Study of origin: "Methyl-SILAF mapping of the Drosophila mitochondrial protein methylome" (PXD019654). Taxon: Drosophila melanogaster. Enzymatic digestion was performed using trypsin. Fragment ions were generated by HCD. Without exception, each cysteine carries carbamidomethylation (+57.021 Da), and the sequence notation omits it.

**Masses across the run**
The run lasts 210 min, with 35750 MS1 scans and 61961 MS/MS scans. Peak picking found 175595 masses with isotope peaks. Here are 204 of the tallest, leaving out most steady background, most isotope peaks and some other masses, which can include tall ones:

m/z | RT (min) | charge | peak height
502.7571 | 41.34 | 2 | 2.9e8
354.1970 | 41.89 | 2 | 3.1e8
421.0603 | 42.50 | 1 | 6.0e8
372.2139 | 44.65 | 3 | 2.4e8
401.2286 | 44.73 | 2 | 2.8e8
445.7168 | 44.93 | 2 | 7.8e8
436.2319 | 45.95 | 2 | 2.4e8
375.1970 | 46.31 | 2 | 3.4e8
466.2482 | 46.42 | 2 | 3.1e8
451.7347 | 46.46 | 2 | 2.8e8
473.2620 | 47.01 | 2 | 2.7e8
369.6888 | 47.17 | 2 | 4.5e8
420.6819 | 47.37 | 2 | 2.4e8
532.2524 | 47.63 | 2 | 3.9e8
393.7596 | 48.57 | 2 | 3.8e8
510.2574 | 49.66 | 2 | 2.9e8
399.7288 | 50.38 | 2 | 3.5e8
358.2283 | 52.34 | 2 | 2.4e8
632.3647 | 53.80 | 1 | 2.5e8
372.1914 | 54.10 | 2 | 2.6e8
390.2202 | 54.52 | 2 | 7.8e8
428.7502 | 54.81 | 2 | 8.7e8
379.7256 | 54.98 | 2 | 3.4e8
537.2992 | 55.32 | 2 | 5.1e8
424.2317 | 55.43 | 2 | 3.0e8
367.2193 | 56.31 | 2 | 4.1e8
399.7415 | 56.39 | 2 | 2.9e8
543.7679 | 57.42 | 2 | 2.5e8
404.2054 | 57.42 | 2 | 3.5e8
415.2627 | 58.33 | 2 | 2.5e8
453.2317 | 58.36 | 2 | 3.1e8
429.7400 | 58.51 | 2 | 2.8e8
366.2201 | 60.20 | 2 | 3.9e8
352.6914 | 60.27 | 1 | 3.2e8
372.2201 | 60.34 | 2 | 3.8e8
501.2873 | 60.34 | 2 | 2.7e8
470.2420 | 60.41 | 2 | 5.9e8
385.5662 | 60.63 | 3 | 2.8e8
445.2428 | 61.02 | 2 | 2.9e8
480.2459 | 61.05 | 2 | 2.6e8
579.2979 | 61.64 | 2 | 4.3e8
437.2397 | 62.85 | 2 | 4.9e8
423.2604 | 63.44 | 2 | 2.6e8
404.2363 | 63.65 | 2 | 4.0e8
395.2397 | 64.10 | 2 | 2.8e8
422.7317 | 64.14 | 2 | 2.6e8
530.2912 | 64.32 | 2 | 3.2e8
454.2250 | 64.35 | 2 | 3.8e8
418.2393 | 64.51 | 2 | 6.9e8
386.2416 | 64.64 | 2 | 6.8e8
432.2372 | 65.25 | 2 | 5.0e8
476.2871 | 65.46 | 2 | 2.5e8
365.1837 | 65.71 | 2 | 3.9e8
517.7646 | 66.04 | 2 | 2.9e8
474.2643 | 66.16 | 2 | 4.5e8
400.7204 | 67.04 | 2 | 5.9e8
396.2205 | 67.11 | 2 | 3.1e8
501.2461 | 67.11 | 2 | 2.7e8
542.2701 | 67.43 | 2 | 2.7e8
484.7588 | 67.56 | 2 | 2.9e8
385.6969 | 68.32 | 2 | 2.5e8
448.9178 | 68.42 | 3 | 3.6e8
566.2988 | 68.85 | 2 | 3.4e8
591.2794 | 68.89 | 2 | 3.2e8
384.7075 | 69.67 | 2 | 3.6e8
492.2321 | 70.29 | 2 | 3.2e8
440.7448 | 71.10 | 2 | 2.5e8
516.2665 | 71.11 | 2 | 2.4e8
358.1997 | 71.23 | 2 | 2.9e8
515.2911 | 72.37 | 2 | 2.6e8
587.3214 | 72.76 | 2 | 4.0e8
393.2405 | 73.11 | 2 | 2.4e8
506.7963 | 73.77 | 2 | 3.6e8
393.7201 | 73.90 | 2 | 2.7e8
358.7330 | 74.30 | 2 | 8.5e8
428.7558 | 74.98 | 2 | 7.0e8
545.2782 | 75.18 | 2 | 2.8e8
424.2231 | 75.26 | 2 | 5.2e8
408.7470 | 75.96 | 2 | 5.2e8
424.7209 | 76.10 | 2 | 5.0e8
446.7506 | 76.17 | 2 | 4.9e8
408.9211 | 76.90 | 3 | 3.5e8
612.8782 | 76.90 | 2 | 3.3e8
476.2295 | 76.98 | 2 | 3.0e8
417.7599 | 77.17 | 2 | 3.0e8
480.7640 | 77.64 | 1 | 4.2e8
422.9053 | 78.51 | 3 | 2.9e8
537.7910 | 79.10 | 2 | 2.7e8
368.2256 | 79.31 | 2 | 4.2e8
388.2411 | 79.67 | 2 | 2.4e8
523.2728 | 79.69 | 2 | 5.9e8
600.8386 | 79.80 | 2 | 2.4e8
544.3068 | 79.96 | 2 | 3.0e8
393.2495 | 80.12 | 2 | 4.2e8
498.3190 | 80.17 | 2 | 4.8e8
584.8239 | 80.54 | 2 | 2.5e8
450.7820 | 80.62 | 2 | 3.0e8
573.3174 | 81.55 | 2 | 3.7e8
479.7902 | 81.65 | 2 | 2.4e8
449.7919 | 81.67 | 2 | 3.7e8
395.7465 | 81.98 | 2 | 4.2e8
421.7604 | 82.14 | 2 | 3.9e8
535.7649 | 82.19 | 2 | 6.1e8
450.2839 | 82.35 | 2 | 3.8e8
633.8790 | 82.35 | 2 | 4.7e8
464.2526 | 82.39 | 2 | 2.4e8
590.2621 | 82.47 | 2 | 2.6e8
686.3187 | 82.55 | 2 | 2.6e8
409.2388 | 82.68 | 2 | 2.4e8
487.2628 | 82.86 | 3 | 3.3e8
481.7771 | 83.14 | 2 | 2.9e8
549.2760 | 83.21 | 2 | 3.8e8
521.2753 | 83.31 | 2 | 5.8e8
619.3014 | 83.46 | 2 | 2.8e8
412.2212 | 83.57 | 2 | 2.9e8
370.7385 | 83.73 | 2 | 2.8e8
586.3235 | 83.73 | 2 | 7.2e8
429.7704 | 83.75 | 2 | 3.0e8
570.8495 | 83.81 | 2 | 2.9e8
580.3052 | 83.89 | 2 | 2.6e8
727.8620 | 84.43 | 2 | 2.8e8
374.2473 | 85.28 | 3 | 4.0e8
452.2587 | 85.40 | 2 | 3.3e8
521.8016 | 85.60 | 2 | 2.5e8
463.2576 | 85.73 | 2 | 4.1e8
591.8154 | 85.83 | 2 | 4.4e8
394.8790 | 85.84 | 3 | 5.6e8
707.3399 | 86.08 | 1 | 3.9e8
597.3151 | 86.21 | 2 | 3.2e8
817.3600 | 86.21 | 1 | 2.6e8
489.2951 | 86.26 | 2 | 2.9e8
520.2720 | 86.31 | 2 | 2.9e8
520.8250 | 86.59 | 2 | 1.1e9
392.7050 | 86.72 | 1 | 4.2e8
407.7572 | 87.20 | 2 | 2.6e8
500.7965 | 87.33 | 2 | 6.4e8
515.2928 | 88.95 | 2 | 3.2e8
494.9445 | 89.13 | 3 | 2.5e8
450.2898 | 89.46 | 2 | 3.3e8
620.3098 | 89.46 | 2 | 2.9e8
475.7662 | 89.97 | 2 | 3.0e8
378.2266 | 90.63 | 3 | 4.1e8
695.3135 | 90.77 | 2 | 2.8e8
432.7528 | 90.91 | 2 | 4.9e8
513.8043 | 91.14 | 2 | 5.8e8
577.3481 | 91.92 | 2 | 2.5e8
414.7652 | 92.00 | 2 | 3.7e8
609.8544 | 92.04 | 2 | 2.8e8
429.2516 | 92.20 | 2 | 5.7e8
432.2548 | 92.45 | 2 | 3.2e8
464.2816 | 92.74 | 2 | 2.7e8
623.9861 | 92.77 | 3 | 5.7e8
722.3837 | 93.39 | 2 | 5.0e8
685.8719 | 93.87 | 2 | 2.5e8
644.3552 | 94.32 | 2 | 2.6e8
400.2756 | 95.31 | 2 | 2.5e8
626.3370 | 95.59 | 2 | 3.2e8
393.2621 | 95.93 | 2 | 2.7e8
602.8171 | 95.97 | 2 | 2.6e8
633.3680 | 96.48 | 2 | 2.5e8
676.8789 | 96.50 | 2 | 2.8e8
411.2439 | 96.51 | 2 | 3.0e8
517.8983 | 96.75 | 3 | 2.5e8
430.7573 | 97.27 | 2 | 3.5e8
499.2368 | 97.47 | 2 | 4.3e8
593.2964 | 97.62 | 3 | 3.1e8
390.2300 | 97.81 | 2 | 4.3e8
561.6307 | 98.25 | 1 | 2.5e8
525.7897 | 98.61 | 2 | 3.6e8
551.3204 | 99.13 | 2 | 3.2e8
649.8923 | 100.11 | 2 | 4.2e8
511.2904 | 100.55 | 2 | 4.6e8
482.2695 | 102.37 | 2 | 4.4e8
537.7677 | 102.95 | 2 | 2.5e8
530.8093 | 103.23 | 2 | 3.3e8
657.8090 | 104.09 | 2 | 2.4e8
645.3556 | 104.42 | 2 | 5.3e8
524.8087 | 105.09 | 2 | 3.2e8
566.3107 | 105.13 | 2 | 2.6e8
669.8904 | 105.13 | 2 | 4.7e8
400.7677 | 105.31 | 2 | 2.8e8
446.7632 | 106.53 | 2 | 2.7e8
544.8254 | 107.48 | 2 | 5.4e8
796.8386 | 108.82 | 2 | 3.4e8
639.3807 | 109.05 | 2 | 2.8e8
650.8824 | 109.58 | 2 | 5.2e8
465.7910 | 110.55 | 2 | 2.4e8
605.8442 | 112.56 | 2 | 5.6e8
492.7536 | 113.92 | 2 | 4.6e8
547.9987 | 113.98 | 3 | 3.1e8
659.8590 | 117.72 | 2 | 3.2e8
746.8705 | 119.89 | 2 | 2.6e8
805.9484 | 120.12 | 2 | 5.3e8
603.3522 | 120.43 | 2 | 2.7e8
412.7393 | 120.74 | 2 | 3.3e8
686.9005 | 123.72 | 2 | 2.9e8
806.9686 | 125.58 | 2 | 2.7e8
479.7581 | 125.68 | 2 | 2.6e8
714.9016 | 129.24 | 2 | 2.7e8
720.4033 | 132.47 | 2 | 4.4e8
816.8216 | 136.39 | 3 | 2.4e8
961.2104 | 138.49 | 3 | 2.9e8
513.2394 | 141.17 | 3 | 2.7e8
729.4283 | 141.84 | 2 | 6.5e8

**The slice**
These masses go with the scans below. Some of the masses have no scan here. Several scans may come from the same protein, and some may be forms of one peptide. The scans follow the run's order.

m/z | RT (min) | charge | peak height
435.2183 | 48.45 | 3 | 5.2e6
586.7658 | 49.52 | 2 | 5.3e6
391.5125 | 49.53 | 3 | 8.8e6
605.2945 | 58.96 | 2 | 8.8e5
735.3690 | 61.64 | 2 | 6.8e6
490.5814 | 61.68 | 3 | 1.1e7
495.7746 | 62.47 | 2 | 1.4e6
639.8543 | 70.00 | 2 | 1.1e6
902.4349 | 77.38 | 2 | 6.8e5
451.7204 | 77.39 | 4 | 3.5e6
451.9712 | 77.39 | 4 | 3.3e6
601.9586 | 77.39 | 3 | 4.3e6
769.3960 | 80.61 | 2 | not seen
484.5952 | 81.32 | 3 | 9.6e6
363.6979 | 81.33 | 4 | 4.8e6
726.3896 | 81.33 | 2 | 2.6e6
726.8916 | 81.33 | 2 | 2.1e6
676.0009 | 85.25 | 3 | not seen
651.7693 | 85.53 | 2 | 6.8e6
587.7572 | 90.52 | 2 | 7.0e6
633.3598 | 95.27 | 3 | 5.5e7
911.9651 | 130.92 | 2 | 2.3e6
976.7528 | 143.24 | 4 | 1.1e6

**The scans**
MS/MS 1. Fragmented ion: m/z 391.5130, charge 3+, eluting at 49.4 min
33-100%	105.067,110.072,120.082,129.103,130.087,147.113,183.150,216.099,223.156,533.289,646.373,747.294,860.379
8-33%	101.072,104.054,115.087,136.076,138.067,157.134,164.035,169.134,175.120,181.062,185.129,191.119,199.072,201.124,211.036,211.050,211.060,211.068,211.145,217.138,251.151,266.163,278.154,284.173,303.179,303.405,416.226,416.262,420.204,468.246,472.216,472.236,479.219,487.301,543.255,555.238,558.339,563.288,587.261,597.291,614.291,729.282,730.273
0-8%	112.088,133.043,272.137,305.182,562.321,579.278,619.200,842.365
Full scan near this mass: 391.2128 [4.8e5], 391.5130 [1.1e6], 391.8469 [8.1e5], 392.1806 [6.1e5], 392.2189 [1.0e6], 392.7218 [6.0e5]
Shortlist:
* SQPLCDGMHK	near certain
Protein: RE40412p (Dmel\CG3420, Q8SYQ8)
Marked peaks: y1 at 147.113, y2 at 284.173, y4 at 472.236, y5 at 587.261, y6 at 747.294, y7 at 860.379, y8²⁺ at 479.219, b2 at 216.099, y1-H2O at 129.103, y1-NH3 at 130.087, y2-H2O at 266.163, y6-H2O at 729.282, y6-NH3 at 730.273, y7-H2O at 842.365, b2-NH3 at 199.072, imm(Q) at 101.072, imm(M) at 104.054, imm(H) at 110.072, imm(C(cam)) at 133.043

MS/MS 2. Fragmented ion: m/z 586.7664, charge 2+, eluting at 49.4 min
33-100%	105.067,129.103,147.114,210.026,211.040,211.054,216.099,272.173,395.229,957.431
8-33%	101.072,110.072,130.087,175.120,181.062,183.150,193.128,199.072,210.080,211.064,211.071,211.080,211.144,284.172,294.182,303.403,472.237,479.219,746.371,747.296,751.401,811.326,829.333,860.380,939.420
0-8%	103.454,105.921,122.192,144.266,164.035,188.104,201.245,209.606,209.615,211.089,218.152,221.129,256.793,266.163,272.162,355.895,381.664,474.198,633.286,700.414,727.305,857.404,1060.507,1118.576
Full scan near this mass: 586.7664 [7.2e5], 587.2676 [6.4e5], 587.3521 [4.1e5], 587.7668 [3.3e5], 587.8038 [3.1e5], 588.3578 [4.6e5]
Same neutral mass as scan 1, at another charge and at about the same time. The peaks in common include scan 1's b2, y1, y2, y4, y6, y7 and y8²⁺.
Shortlist:
* SQPLCDGMHK	near certain
Protein: RE40412p (Dmel\CG3420, Q8SYQ8)
Marked peaks: y1 at 147.114, y2 at 284.172, y4 at 472.237, y6 at 747.296, y7 at 860.380, y8 at 957.431, y8²⁺ at 479.219, b2 at 216.099, y1-H2O at 129.103, y1-NH3 at 130.087, y2-H2O at 266.163, y8-H2O at 939.420, b2-NH3 at 199.072, a2 at 188.104, imm(Q) at 101.072, imm(H) at 110.072

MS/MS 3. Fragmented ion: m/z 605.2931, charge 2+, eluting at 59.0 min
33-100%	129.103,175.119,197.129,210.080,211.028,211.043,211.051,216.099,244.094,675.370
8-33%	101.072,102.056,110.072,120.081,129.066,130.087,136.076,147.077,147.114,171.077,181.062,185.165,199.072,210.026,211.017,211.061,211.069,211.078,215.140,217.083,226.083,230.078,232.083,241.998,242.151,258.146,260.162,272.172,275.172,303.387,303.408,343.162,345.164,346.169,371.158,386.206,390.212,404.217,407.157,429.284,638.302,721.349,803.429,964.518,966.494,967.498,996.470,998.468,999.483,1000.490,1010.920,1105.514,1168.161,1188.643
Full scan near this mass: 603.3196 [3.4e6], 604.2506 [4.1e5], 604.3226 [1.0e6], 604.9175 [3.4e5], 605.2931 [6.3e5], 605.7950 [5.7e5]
Shortlist:
* NEYQASLEQK	near certain
Protein: Tyrosine-protein phosphatase non-receptor type 61F (Ptp61F, Q9W0G1)
Marked peaks: y1 at 147.114, y2 at 275.172, y3 at 404.217, y6 at 675.370, y7 at 803.429, y8 at 966.494, b2 at 244.094, b3 at 407.157, y1-H2O at 129.103, y1-NH3 at 130.087, y2-NH3 at 258.146, y3-H2O at 386.206, b2-H2O at 226.083, a2 at 216.099, imm(Q) at 101.072, imm(E) at 102.056, imm(Y) at 136.076, y8 13C at 967.498

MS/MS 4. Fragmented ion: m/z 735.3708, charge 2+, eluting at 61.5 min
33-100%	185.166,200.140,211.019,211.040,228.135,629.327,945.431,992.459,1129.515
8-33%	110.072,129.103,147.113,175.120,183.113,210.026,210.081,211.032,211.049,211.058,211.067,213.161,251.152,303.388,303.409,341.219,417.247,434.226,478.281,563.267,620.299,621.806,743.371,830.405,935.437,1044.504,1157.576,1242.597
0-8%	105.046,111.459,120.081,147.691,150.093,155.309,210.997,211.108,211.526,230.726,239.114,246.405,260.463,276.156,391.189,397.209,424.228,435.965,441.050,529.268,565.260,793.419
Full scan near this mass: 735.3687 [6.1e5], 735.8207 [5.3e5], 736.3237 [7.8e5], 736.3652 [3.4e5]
Shortlist:
* NIIHGSDAVESAEK	near certain
Protein: Nucleoside diphosphate kinase (awd, P08879)
Marked peaks: y1 at 147.113, y2 at 276.156, y4 at 434.226, y5 at 563.267, y9 at 935.437, y10 at 992.459, y11 at 1129.515, y11²⁺ at 565.260, y12 at 1242.597, y12²⁺ at 621.806, b2 at 228.135, b3 at 341.219, b4 at 478.281, y1-H2O at 129.103, y8-H2O at 830.405, b2-NH3 at 211.108, a2 at 200.140, imm(H) at 110.072

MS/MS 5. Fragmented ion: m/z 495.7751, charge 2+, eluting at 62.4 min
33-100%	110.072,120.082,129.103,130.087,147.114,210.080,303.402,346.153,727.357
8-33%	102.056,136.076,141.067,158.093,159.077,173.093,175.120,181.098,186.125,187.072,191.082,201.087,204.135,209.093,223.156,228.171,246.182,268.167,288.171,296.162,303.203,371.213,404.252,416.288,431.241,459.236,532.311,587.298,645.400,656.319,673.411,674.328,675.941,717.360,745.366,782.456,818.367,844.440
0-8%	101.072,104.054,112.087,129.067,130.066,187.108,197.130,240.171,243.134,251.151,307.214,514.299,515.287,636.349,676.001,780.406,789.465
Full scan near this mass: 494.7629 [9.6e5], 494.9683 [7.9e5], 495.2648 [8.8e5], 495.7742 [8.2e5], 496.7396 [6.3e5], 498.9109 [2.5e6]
Shortlist:
* [-17.0265]-QPHIQSAVK	near certain
Protein: RE40412p (Dmel\CG3420, Q8SYQ8)
Marked peaks: y1 at 147.114, y2 at 246.182, y4 at 404.252, y5 at 532.311, y6 at 645.400, y7 at 782.456, b2 at 209.093, b3 at 346.153, b4 at 459.236, b5 at 587.298, b6 at 674.328, b7 at 745.366, b8 at 844.440, y1-H2O at 129.103, y1-NH3 at 130.087, y2-H2O at 228.171, y5-H2O at 514.299, y5-NH3 at 515.287, b2-H2O at 191.082, b6-H2O at 656.319, b7-H2O at 727.357, a2 at 181.098, a4 at 431.241, SA-H2O internal at 141.067, SA internal at 159.077, HI-CO internal at 223.156, HI internal at 251.151, imm(Q) at 101.072, imm(H) at 110.072

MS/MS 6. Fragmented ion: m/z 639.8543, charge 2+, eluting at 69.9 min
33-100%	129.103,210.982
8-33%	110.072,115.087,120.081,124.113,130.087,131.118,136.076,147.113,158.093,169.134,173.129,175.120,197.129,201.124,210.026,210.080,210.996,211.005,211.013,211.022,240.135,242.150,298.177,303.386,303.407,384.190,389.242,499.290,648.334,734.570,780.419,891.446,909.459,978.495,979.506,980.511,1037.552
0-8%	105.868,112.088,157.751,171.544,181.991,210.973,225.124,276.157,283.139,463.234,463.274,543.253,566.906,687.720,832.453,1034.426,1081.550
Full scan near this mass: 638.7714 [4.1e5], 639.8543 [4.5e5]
Shortlist:
* LQKEYEVLEK	near certain
Protein: Tubulin-specific chaperone A (Tbca, Q9V9U7)
Marked peaks: y1 at 147.113, y2 at 276.157, y3 at 389.242, y6 at 780.419, y7 at 909.459, y8 at 1037.552, b2 at 242.150, b4 at 499.290, y1-H2O at 129.103, y1-NH3 at 130.087, y7-H2O at 891.446, b2-NH3 at 225.124, imm(Y) at 136.076

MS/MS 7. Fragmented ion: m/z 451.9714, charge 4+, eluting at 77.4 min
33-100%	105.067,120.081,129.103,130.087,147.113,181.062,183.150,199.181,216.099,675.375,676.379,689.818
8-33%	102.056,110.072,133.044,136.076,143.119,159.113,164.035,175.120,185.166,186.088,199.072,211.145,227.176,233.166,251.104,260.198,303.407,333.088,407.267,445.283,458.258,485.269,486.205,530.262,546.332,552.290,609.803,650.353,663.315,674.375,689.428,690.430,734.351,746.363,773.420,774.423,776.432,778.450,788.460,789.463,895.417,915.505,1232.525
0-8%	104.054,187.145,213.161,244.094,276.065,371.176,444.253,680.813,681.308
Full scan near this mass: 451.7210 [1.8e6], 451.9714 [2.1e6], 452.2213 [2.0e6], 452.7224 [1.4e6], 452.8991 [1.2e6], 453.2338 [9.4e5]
Shortlist:
* SQPLCDGMHKNEFLK with an M+1 precursor	near certain
Protein: RE40412p (Dmel\CG3420, Q8SYQ8)
Marked peaks: y1 at 147.113, y2 at 260.198, y3 at 407.267, y5 at 650.353, y6 at 778.450, y7 at 915.505, y7²⁺ at 458.258, y9²⁺ at 552.290, y10²⁺ at 609.803, y11²⁺ at 689.818, y12²⁺ at 746.363, y13³⁺ at 530.262, b2 at 216.099, y1-H2O at 129.103, y1-NH3 at 130.087, y11-H2O²⁺ at 680.813, y11-NH3²⁺ at 681.308, b2-NH3 at 199.072, CDG internal at 333.088, PLC internal at 371.176, PLCD internal at 486.205, imm(E) at 102.056, imm(M) at 104.054, imm(H) at 110.072, imm(F) at 120.081, imm(C(cam)) at 133.044

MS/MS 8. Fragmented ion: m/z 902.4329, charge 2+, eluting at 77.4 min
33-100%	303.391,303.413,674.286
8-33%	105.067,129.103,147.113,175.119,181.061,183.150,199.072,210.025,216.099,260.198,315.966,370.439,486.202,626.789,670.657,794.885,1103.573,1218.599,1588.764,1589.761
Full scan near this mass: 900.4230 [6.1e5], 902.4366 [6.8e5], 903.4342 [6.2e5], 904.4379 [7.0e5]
Relative to scan 2, the neutral mass is about 631.33 Da heavier. Recurring here: scan 2's b2 and y1. Shifted by that mass, divided by the ion's charge: scan 2's y4 to 1103.573 (y9 here), y8 to 1588.764 (y13 here), y8²⁺ to 794.885 (y13²⁺ here).
Shortlist:
* SQPLCDGMHKNEFLK	very likely
Protein: RE40412p (Dmel\CG3420, Q8SYQ8)
Marked peaks: y1 at 147.113, y2 at 260.198, y9 at 1103.573, y10 at 1218.599, y13 at 1588.764, y13²⁺ at 794.885, b2 at 216.099, y1-H2O at 129.103, b2-NH3 at 199.072, PLCD internal at 486.202, y13 13C at 1589.761

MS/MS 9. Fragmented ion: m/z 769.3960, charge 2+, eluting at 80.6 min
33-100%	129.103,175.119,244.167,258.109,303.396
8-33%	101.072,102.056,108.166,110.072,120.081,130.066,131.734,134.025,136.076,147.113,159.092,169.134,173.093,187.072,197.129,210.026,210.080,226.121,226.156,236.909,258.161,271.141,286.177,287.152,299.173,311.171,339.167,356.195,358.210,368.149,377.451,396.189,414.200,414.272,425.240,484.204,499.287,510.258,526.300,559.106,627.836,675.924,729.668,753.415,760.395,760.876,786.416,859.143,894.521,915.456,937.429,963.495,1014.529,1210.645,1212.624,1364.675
Shortlist: unassigned

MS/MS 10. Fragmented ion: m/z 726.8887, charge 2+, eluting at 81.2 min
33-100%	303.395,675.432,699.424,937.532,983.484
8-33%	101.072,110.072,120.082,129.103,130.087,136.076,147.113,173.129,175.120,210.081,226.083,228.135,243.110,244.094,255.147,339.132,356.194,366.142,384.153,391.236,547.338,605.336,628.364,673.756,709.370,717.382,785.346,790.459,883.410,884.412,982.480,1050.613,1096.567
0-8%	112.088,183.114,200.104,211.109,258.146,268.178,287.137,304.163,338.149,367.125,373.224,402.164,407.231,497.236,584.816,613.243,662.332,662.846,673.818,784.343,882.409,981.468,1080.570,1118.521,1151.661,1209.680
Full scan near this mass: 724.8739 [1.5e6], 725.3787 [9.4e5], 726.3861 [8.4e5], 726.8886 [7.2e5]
Shortlist:
* ENGTIFDKRPFK with an M+1 precursor	near certain
Protein: RE40412p (Dmel\CG3420, Q8SYQ8)
Marked peaks: y1 at 147.113, y3 at 391.236, y4 at 547.338, y5 at 675.432, y6 at 790.459, y7 at 937.532, y8 at 1050.613, y9 at 1151.661, b2 at 244.094, b4 at 402.164, y1-H2O at 129.103, y1-NH3 at 130.087, y3-H2O at 373.224, b2-H2O at 226.083, b4-H2O at 384.153, b5-H2O at 497.236, p-H2O²⁺ at 717.382, imm(R-NH3) at 112.088, imm(F) at 120.082

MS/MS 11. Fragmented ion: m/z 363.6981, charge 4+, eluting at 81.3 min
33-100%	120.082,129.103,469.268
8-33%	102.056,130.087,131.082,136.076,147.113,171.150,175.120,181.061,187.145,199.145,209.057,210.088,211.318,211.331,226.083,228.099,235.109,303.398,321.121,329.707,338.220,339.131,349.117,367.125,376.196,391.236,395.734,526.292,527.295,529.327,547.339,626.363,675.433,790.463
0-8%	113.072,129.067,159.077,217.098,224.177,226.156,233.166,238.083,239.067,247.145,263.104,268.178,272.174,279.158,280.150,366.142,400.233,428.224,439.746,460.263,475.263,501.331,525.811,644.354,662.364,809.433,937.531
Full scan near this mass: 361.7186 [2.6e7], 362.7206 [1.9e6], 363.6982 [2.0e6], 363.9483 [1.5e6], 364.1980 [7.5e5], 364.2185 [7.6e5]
Shortlist:
* ENGTIFDKRPFK	near certain
Protein: RE40412p (Dmel\CG3420, Q8SYQ8)
Marked peaks: y1 at 147.113, y3 at 391.236, y4 at 547.339, y5 at 675.433, y5²⁺ at 338.220, y6 at 790.463, y6²⁺ at 395.734, y7 at 937.531, y7²⁺ at 469.268, y8²⁺ at 525.811, y1-H2O at 129.103, y1-NH3 at 130.087, y4-H2O at 529.327, y5-NH3²⁺ at 329.707, y7-H2O²⁺ at 460.263, b2-H2O at 226.083, a1 at 102.056, GT-CO internal at 131.082, GT internal at 159.077, FD-CO internal at 235.109, FD internal at 263.104, DKR internal at 400.233, imm(F) at 120.082

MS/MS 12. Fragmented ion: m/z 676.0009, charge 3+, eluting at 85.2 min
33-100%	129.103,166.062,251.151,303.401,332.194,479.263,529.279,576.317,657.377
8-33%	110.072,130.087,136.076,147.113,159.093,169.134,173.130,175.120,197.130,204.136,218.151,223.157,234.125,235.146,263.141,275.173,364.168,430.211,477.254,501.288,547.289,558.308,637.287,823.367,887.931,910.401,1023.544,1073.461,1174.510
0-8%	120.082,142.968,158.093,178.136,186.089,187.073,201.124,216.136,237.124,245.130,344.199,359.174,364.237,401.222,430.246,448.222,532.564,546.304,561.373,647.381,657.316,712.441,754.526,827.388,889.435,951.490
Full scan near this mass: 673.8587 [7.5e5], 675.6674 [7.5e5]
Shortlist:
* IHLDKDKTYSWCLCGK with an M+2 precursor	near certain
Protein: RE40412p (Dmel\CG3420, Q8SYQ8)
Marked peaks: y1 at 147.113, y2 at 204.136, y3 at 364.168, y4 at 477.254, y5 at 637.287, y6 at 823.367, y7 at 910.401, y8 at 1073.461, y9 at 1174.510, b2 at 251.151, b3 at 364.237, b4 at 479.263, y1-H2O at 129.103, y1-NH3 at 130.087, a2 at 223.157, imm(H) at 110.072, imm(Y) at 136.076, imm(W) at 159.093

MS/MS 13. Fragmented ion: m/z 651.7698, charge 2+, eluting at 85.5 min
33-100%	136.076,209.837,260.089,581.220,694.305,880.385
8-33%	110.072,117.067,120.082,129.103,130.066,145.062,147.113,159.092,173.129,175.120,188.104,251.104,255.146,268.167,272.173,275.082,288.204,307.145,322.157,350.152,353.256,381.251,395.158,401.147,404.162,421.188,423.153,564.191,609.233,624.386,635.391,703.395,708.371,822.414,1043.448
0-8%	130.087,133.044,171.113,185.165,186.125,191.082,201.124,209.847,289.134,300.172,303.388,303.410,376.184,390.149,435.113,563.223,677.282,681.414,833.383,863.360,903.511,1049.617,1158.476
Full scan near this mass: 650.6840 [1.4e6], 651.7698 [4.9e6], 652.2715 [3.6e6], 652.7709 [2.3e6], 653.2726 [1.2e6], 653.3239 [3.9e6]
Shortlist:
* SGDYWLCNCK	near certain
Protein: RE40412p (Dmel\CG3420, Q8SYQ8)
Marked peaks: y1 at 147.113, y2 at 307.145, y3 at 421.188, y4 at 581.220, y5 at 694.305, y6 at 880.385, y7 at 1043.448, y8 at 1158.476, b2 at 145.062, b3 at 260.089, b4 at 423.153, b5 at 609.233, y1-H2O at 129.103, y1-NH3 at 130.087, y2-H2O at 289.134, y3-NH3 at 404.162, y4-NH3 at 564.191, y5-NH3 at 677.282, y6-NH3 at 863.360, a2 at 117.067, a4 at 395.158, CN internal at 275.082, WL internal at 300.172, YW-CO internal at 322.157, YW internal at 350.152, CNC internal at 435.113, imm(C(cam)) at 133.044, imm(Y) at 136.076, imm(W) at 159.092

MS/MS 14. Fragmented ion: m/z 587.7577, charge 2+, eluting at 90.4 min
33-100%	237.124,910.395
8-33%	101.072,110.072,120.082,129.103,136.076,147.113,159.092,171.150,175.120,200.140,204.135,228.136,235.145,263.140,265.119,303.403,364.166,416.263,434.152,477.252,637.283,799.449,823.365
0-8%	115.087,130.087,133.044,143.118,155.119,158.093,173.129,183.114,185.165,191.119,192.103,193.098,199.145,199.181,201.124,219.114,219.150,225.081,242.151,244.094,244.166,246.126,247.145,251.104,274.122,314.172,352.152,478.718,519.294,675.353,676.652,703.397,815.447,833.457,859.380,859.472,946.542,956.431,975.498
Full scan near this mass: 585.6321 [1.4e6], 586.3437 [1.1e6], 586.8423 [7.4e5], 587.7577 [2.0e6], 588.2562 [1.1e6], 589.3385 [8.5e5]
Shortlist:
* TYSWCLCGK	near certain
Protein: RE40412p (Dmel\CG3420, Q8SYQ8)
Marked peaks: y1 at 147.113, y2 at 204.135, y3 at 364.166, y4 at 477.252, y5 at 637.283, y6 at 823.365, y7 at 910.395, b2 at 265.119, b3 at 352.152, y1-H2O at 129.103, y1-NH3 at 130.087, a2 at 237.124, SW-CO internal at 246.126, YS internal at 251.104, SW internal at 274.122, SWC internal at 434.152, imm(C(cam)) at 133.044, imm(Y) at 136.076, imm(W) at 159.092

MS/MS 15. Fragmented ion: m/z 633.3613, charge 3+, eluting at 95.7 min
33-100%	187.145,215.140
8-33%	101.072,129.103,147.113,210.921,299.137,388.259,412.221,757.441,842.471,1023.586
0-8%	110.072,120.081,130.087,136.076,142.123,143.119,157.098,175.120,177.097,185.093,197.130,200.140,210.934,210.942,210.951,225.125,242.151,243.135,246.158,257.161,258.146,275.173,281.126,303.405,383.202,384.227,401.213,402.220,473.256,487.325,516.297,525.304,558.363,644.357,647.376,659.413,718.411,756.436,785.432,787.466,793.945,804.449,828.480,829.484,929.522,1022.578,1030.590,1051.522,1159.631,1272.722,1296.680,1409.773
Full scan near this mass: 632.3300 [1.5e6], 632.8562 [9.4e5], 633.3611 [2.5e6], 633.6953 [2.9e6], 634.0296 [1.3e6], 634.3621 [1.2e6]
Shortlist:
* TIPSNLLEDKQTAVLQK	near certain
Protein: RE40412p (Dmel\CG3420, Q8SYQ8)
Marked peaks: y1 at 147.113, y2 at 275.173, y3 at 388.259, y4 at 487.325, y5 at 558.363, y6 at 659.413, y7 at 787.466, y9 at 1030.590, y10 at 1159.631, y11 at 1272.722, y14²⁺ at 793.945, y15²⁺ at 842.471, b2 at 215.140, y1-H2O at 129.103, y1-NH3 at 130.087, y2-H2O at 257.161, y2-NH3 at 258.146, y14-NH3²⁺ at 785.432, b2-H2O at 197.130, a2 at 187.145, PS-CO internal at 157.098, PS internal at 185.093, LE-H2O internal at 225.125, LQ internal at 242.151, LE internal at 243.135, PSN-H2O internal at 281.126, PSN internal at 299.137, IPSN internal at 412.221, PSNLL internal at 525.304, imm(Q) at 101.072

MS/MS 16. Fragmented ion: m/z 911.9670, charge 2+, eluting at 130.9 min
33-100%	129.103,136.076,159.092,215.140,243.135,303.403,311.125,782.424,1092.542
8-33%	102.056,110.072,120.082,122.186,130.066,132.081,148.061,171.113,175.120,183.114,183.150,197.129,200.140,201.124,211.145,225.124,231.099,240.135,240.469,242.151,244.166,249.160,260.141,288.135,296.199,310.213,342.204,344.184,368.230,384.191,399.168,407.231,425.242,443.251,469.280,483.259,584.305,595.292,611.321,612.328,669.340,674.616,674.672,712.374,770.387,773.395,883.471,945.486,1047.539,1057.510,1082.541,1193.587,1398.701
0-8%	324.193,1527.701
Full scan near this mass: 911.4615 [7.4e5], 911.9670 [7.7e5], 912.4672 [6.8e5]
Shortlist:
* ELVTWTPAAKDWIYE with an M+1 precursor	near certain
Protein: Nucleoside diphosphate kinase (awd, P08879)
Marked peaks: y1 at 148.061, y2 at 311.125, y9 at 1092.542, y10 at 1193.587, b2 at 243.135, b3 at 342.204, b4 at 443.251, b12 at 1398.701, b2-H2O at 225.124, b3-H2O at 324.193, b4-H2O at 425.242, b5-H2O at 611.321, b6-H2O at 712.374, a1 at 102.056, a2 at 215.140, VT-H2O internal at 183.114, AK internal at 200.140, VT internal at 201.124, PAA internal at 240.135, TW-CO internal at 260.141, TW internal at 288.135, PAAK internal at 368.230, PAAKD internal at 483.259, PAAKDW internal at 669.340, imm(Y) at 136.076, imm(W) at 159.092, b5-H2O 13C at 612.328

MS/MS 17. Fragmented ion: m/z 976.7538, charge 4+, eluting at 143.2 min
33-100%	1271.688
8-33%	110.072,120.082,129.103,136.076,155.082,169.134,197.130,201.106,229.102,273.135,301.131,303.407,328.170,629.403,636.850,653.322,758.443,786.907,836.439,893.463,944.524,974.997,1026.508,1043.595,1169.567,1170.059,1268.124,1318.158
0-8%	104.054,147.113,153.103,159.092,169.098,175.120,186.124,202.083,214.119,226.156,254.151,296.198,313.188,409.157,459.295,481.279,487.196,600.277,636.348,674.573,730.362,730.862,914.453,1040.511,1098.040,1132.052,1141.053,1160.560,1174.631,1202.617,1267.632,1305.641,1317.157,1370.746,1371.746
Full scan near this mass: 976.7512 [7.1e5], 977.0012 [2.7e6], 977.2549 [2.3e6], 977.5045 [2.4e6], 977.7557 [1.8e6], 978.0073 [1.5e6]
Shortlist:
* HYADLSARPFFPGLVNYMNSGPVVPMVWEGLNVVK	near certain
Protein: Nucleoside diphosphate kinase (awd, P08879)
Marked peaks: y1 at 147.113, y4 at 459.295, y6 at 629.403, y7 at 758.443, y8 at 944.524, y9 at 1043.595, y10 at 1174.631, y11 at 1271.688, y11²⁺ at 636.348, y12 at 1370.746, b2 at 301.131, b4 at 487.196, b5 at 600.277, b8 at 914.453, b11 at 1305.641, b11²⁺ at 653.322, b13²⁺ at 730.362, b14²⁺ at 786.907, b15²⁺ at 836.439, b16²⁺ at 893.463, b17²⁺ at 974.997, b18²⁺ at 1040.511, b20²⁺ at 1141.053, b21²⁺ at 1169.567, b23²⁺ at 1267.632, b24²⁺ at 1317.157, y1-H2O at 129.103, b20-H2O²⁺ at 1132.052, b21-H2O²⁺ at 1160.560, a2 at 273.135, PG internal at 155.082, PV-CO internal at 169.134, VN-CO internal at 186.124, PV internal at 197.130, PM-CO internal at 201.106, NS internal at 202.083, VN internal at 214.119, PM internal at 229.102, GPV internal at 254.151, PVV internal at 296.198, NVV internal at 313.188, VPM internal at 328.170, NYM internal at 409.157, PGLVN internal at 481.279, imm(M) at 104.054, imm(H) at 110.072, imm(F) at 120.082, imm(Y) at 136.076, imm(W) at 159.092, y11²⁺ 13C at 636.850, b13²⁺ 13C at 730.862, b21²⁺ 13C at 1170.059, b23²⁺ 13C at 1268.124, y12 13C at 1371.746

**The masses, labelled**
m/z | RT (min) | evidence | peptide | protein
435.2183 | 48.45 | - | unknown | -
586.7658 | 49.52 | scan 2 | SQPLCDGMHK | RE40412p (Q8SYQ8)
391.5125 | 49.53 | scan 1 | SQPLCDGMHK | RE40412p (Q8SYQ8)
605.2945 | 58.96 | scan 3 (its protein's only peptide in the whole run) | NEYQASLEQK | Ptp61F (rests on one peptide)
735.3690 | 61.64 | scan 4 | NIIHGSDAVESAEK | awd
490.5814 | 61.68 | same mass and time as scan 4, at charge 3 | NIIHGSDAVESAEK | awd
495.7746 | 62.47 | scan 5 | [-17.0265]-QPHIQSAVK | RE40412p (Q8SYQ8)
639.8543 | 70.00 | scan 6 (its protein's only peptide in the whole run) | LQKEYEVLEK | Tbca (rests on one peptide)
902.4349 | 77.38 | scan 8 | SQPLCDGMHKNEFLK | RE40412p (Q8SYQ8)
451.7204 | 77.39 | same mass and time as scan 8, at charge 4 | SQPLCDGMHKNEFLK | RE40412p (Q8SYQ8)
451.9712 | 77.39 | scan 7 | SQPLCDGMHKNEFLK with an M+1 precursor | RE40412p (Q8SYQ8)
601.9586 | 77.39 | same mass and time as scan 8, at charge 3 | SQPLCDGMHKNEFLK | RE40412p (Q8SYQ8)
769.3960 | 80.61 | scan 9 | unknown | -
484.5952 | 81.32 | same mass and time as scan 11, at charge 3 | ENGTIFDKRPFK | RE40412p (Q8SYQ8)
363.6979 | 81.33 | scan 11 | ENGTIFDKRPFK | RE40412p (Q8SYQ8)
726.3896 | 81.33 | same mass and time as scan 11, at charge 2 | ENGTIFDKRPFK | RE40412p (Q8SYQ8)
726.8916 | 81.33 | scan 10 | ENGTIFDKRPFK with an M+1 precursor | RE40412p (Q8SYQ8)
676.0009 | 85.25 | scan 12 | IHLDKDKTYSWCLCGK with an M+2 precursor | RE40412p (Q8SYQ8)
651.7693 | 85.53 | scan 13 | SGDYWLCNCK | RE40412p (Q8SYQ8)
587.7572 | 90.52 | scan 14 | TYSWCLCGK | RE40412p (Q8SYQ8)
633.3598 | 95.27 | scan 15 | TIPSNLLEDKQTAVLQK | RE40412p (Q8SYQ8)
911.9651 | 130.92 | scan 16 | ELVTWTPAAKDWIYE with an M+1 precursor | awd
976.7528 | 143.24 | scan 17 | HYADLSARPFFPGLVNYMNSGPVVPMVWEGLNVVK | awd

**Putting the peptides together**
- Scans 1, 2, 5, 7, 8, 10, 11, 12, 13, 14 and 15: 8 peptides of RE40412p (Dmel\CG3420, Q8SYQ8). These scans cover residues 31-75, 78-92, 105-114 and 128-136 of its 136 residues.
- Scans 4, 16 and 17: 3 peptides of Nucleoside diphosphate kinase (awd, P08879). These scans cover residues 52-86, 116-129 and 139-153 of its 153 residues.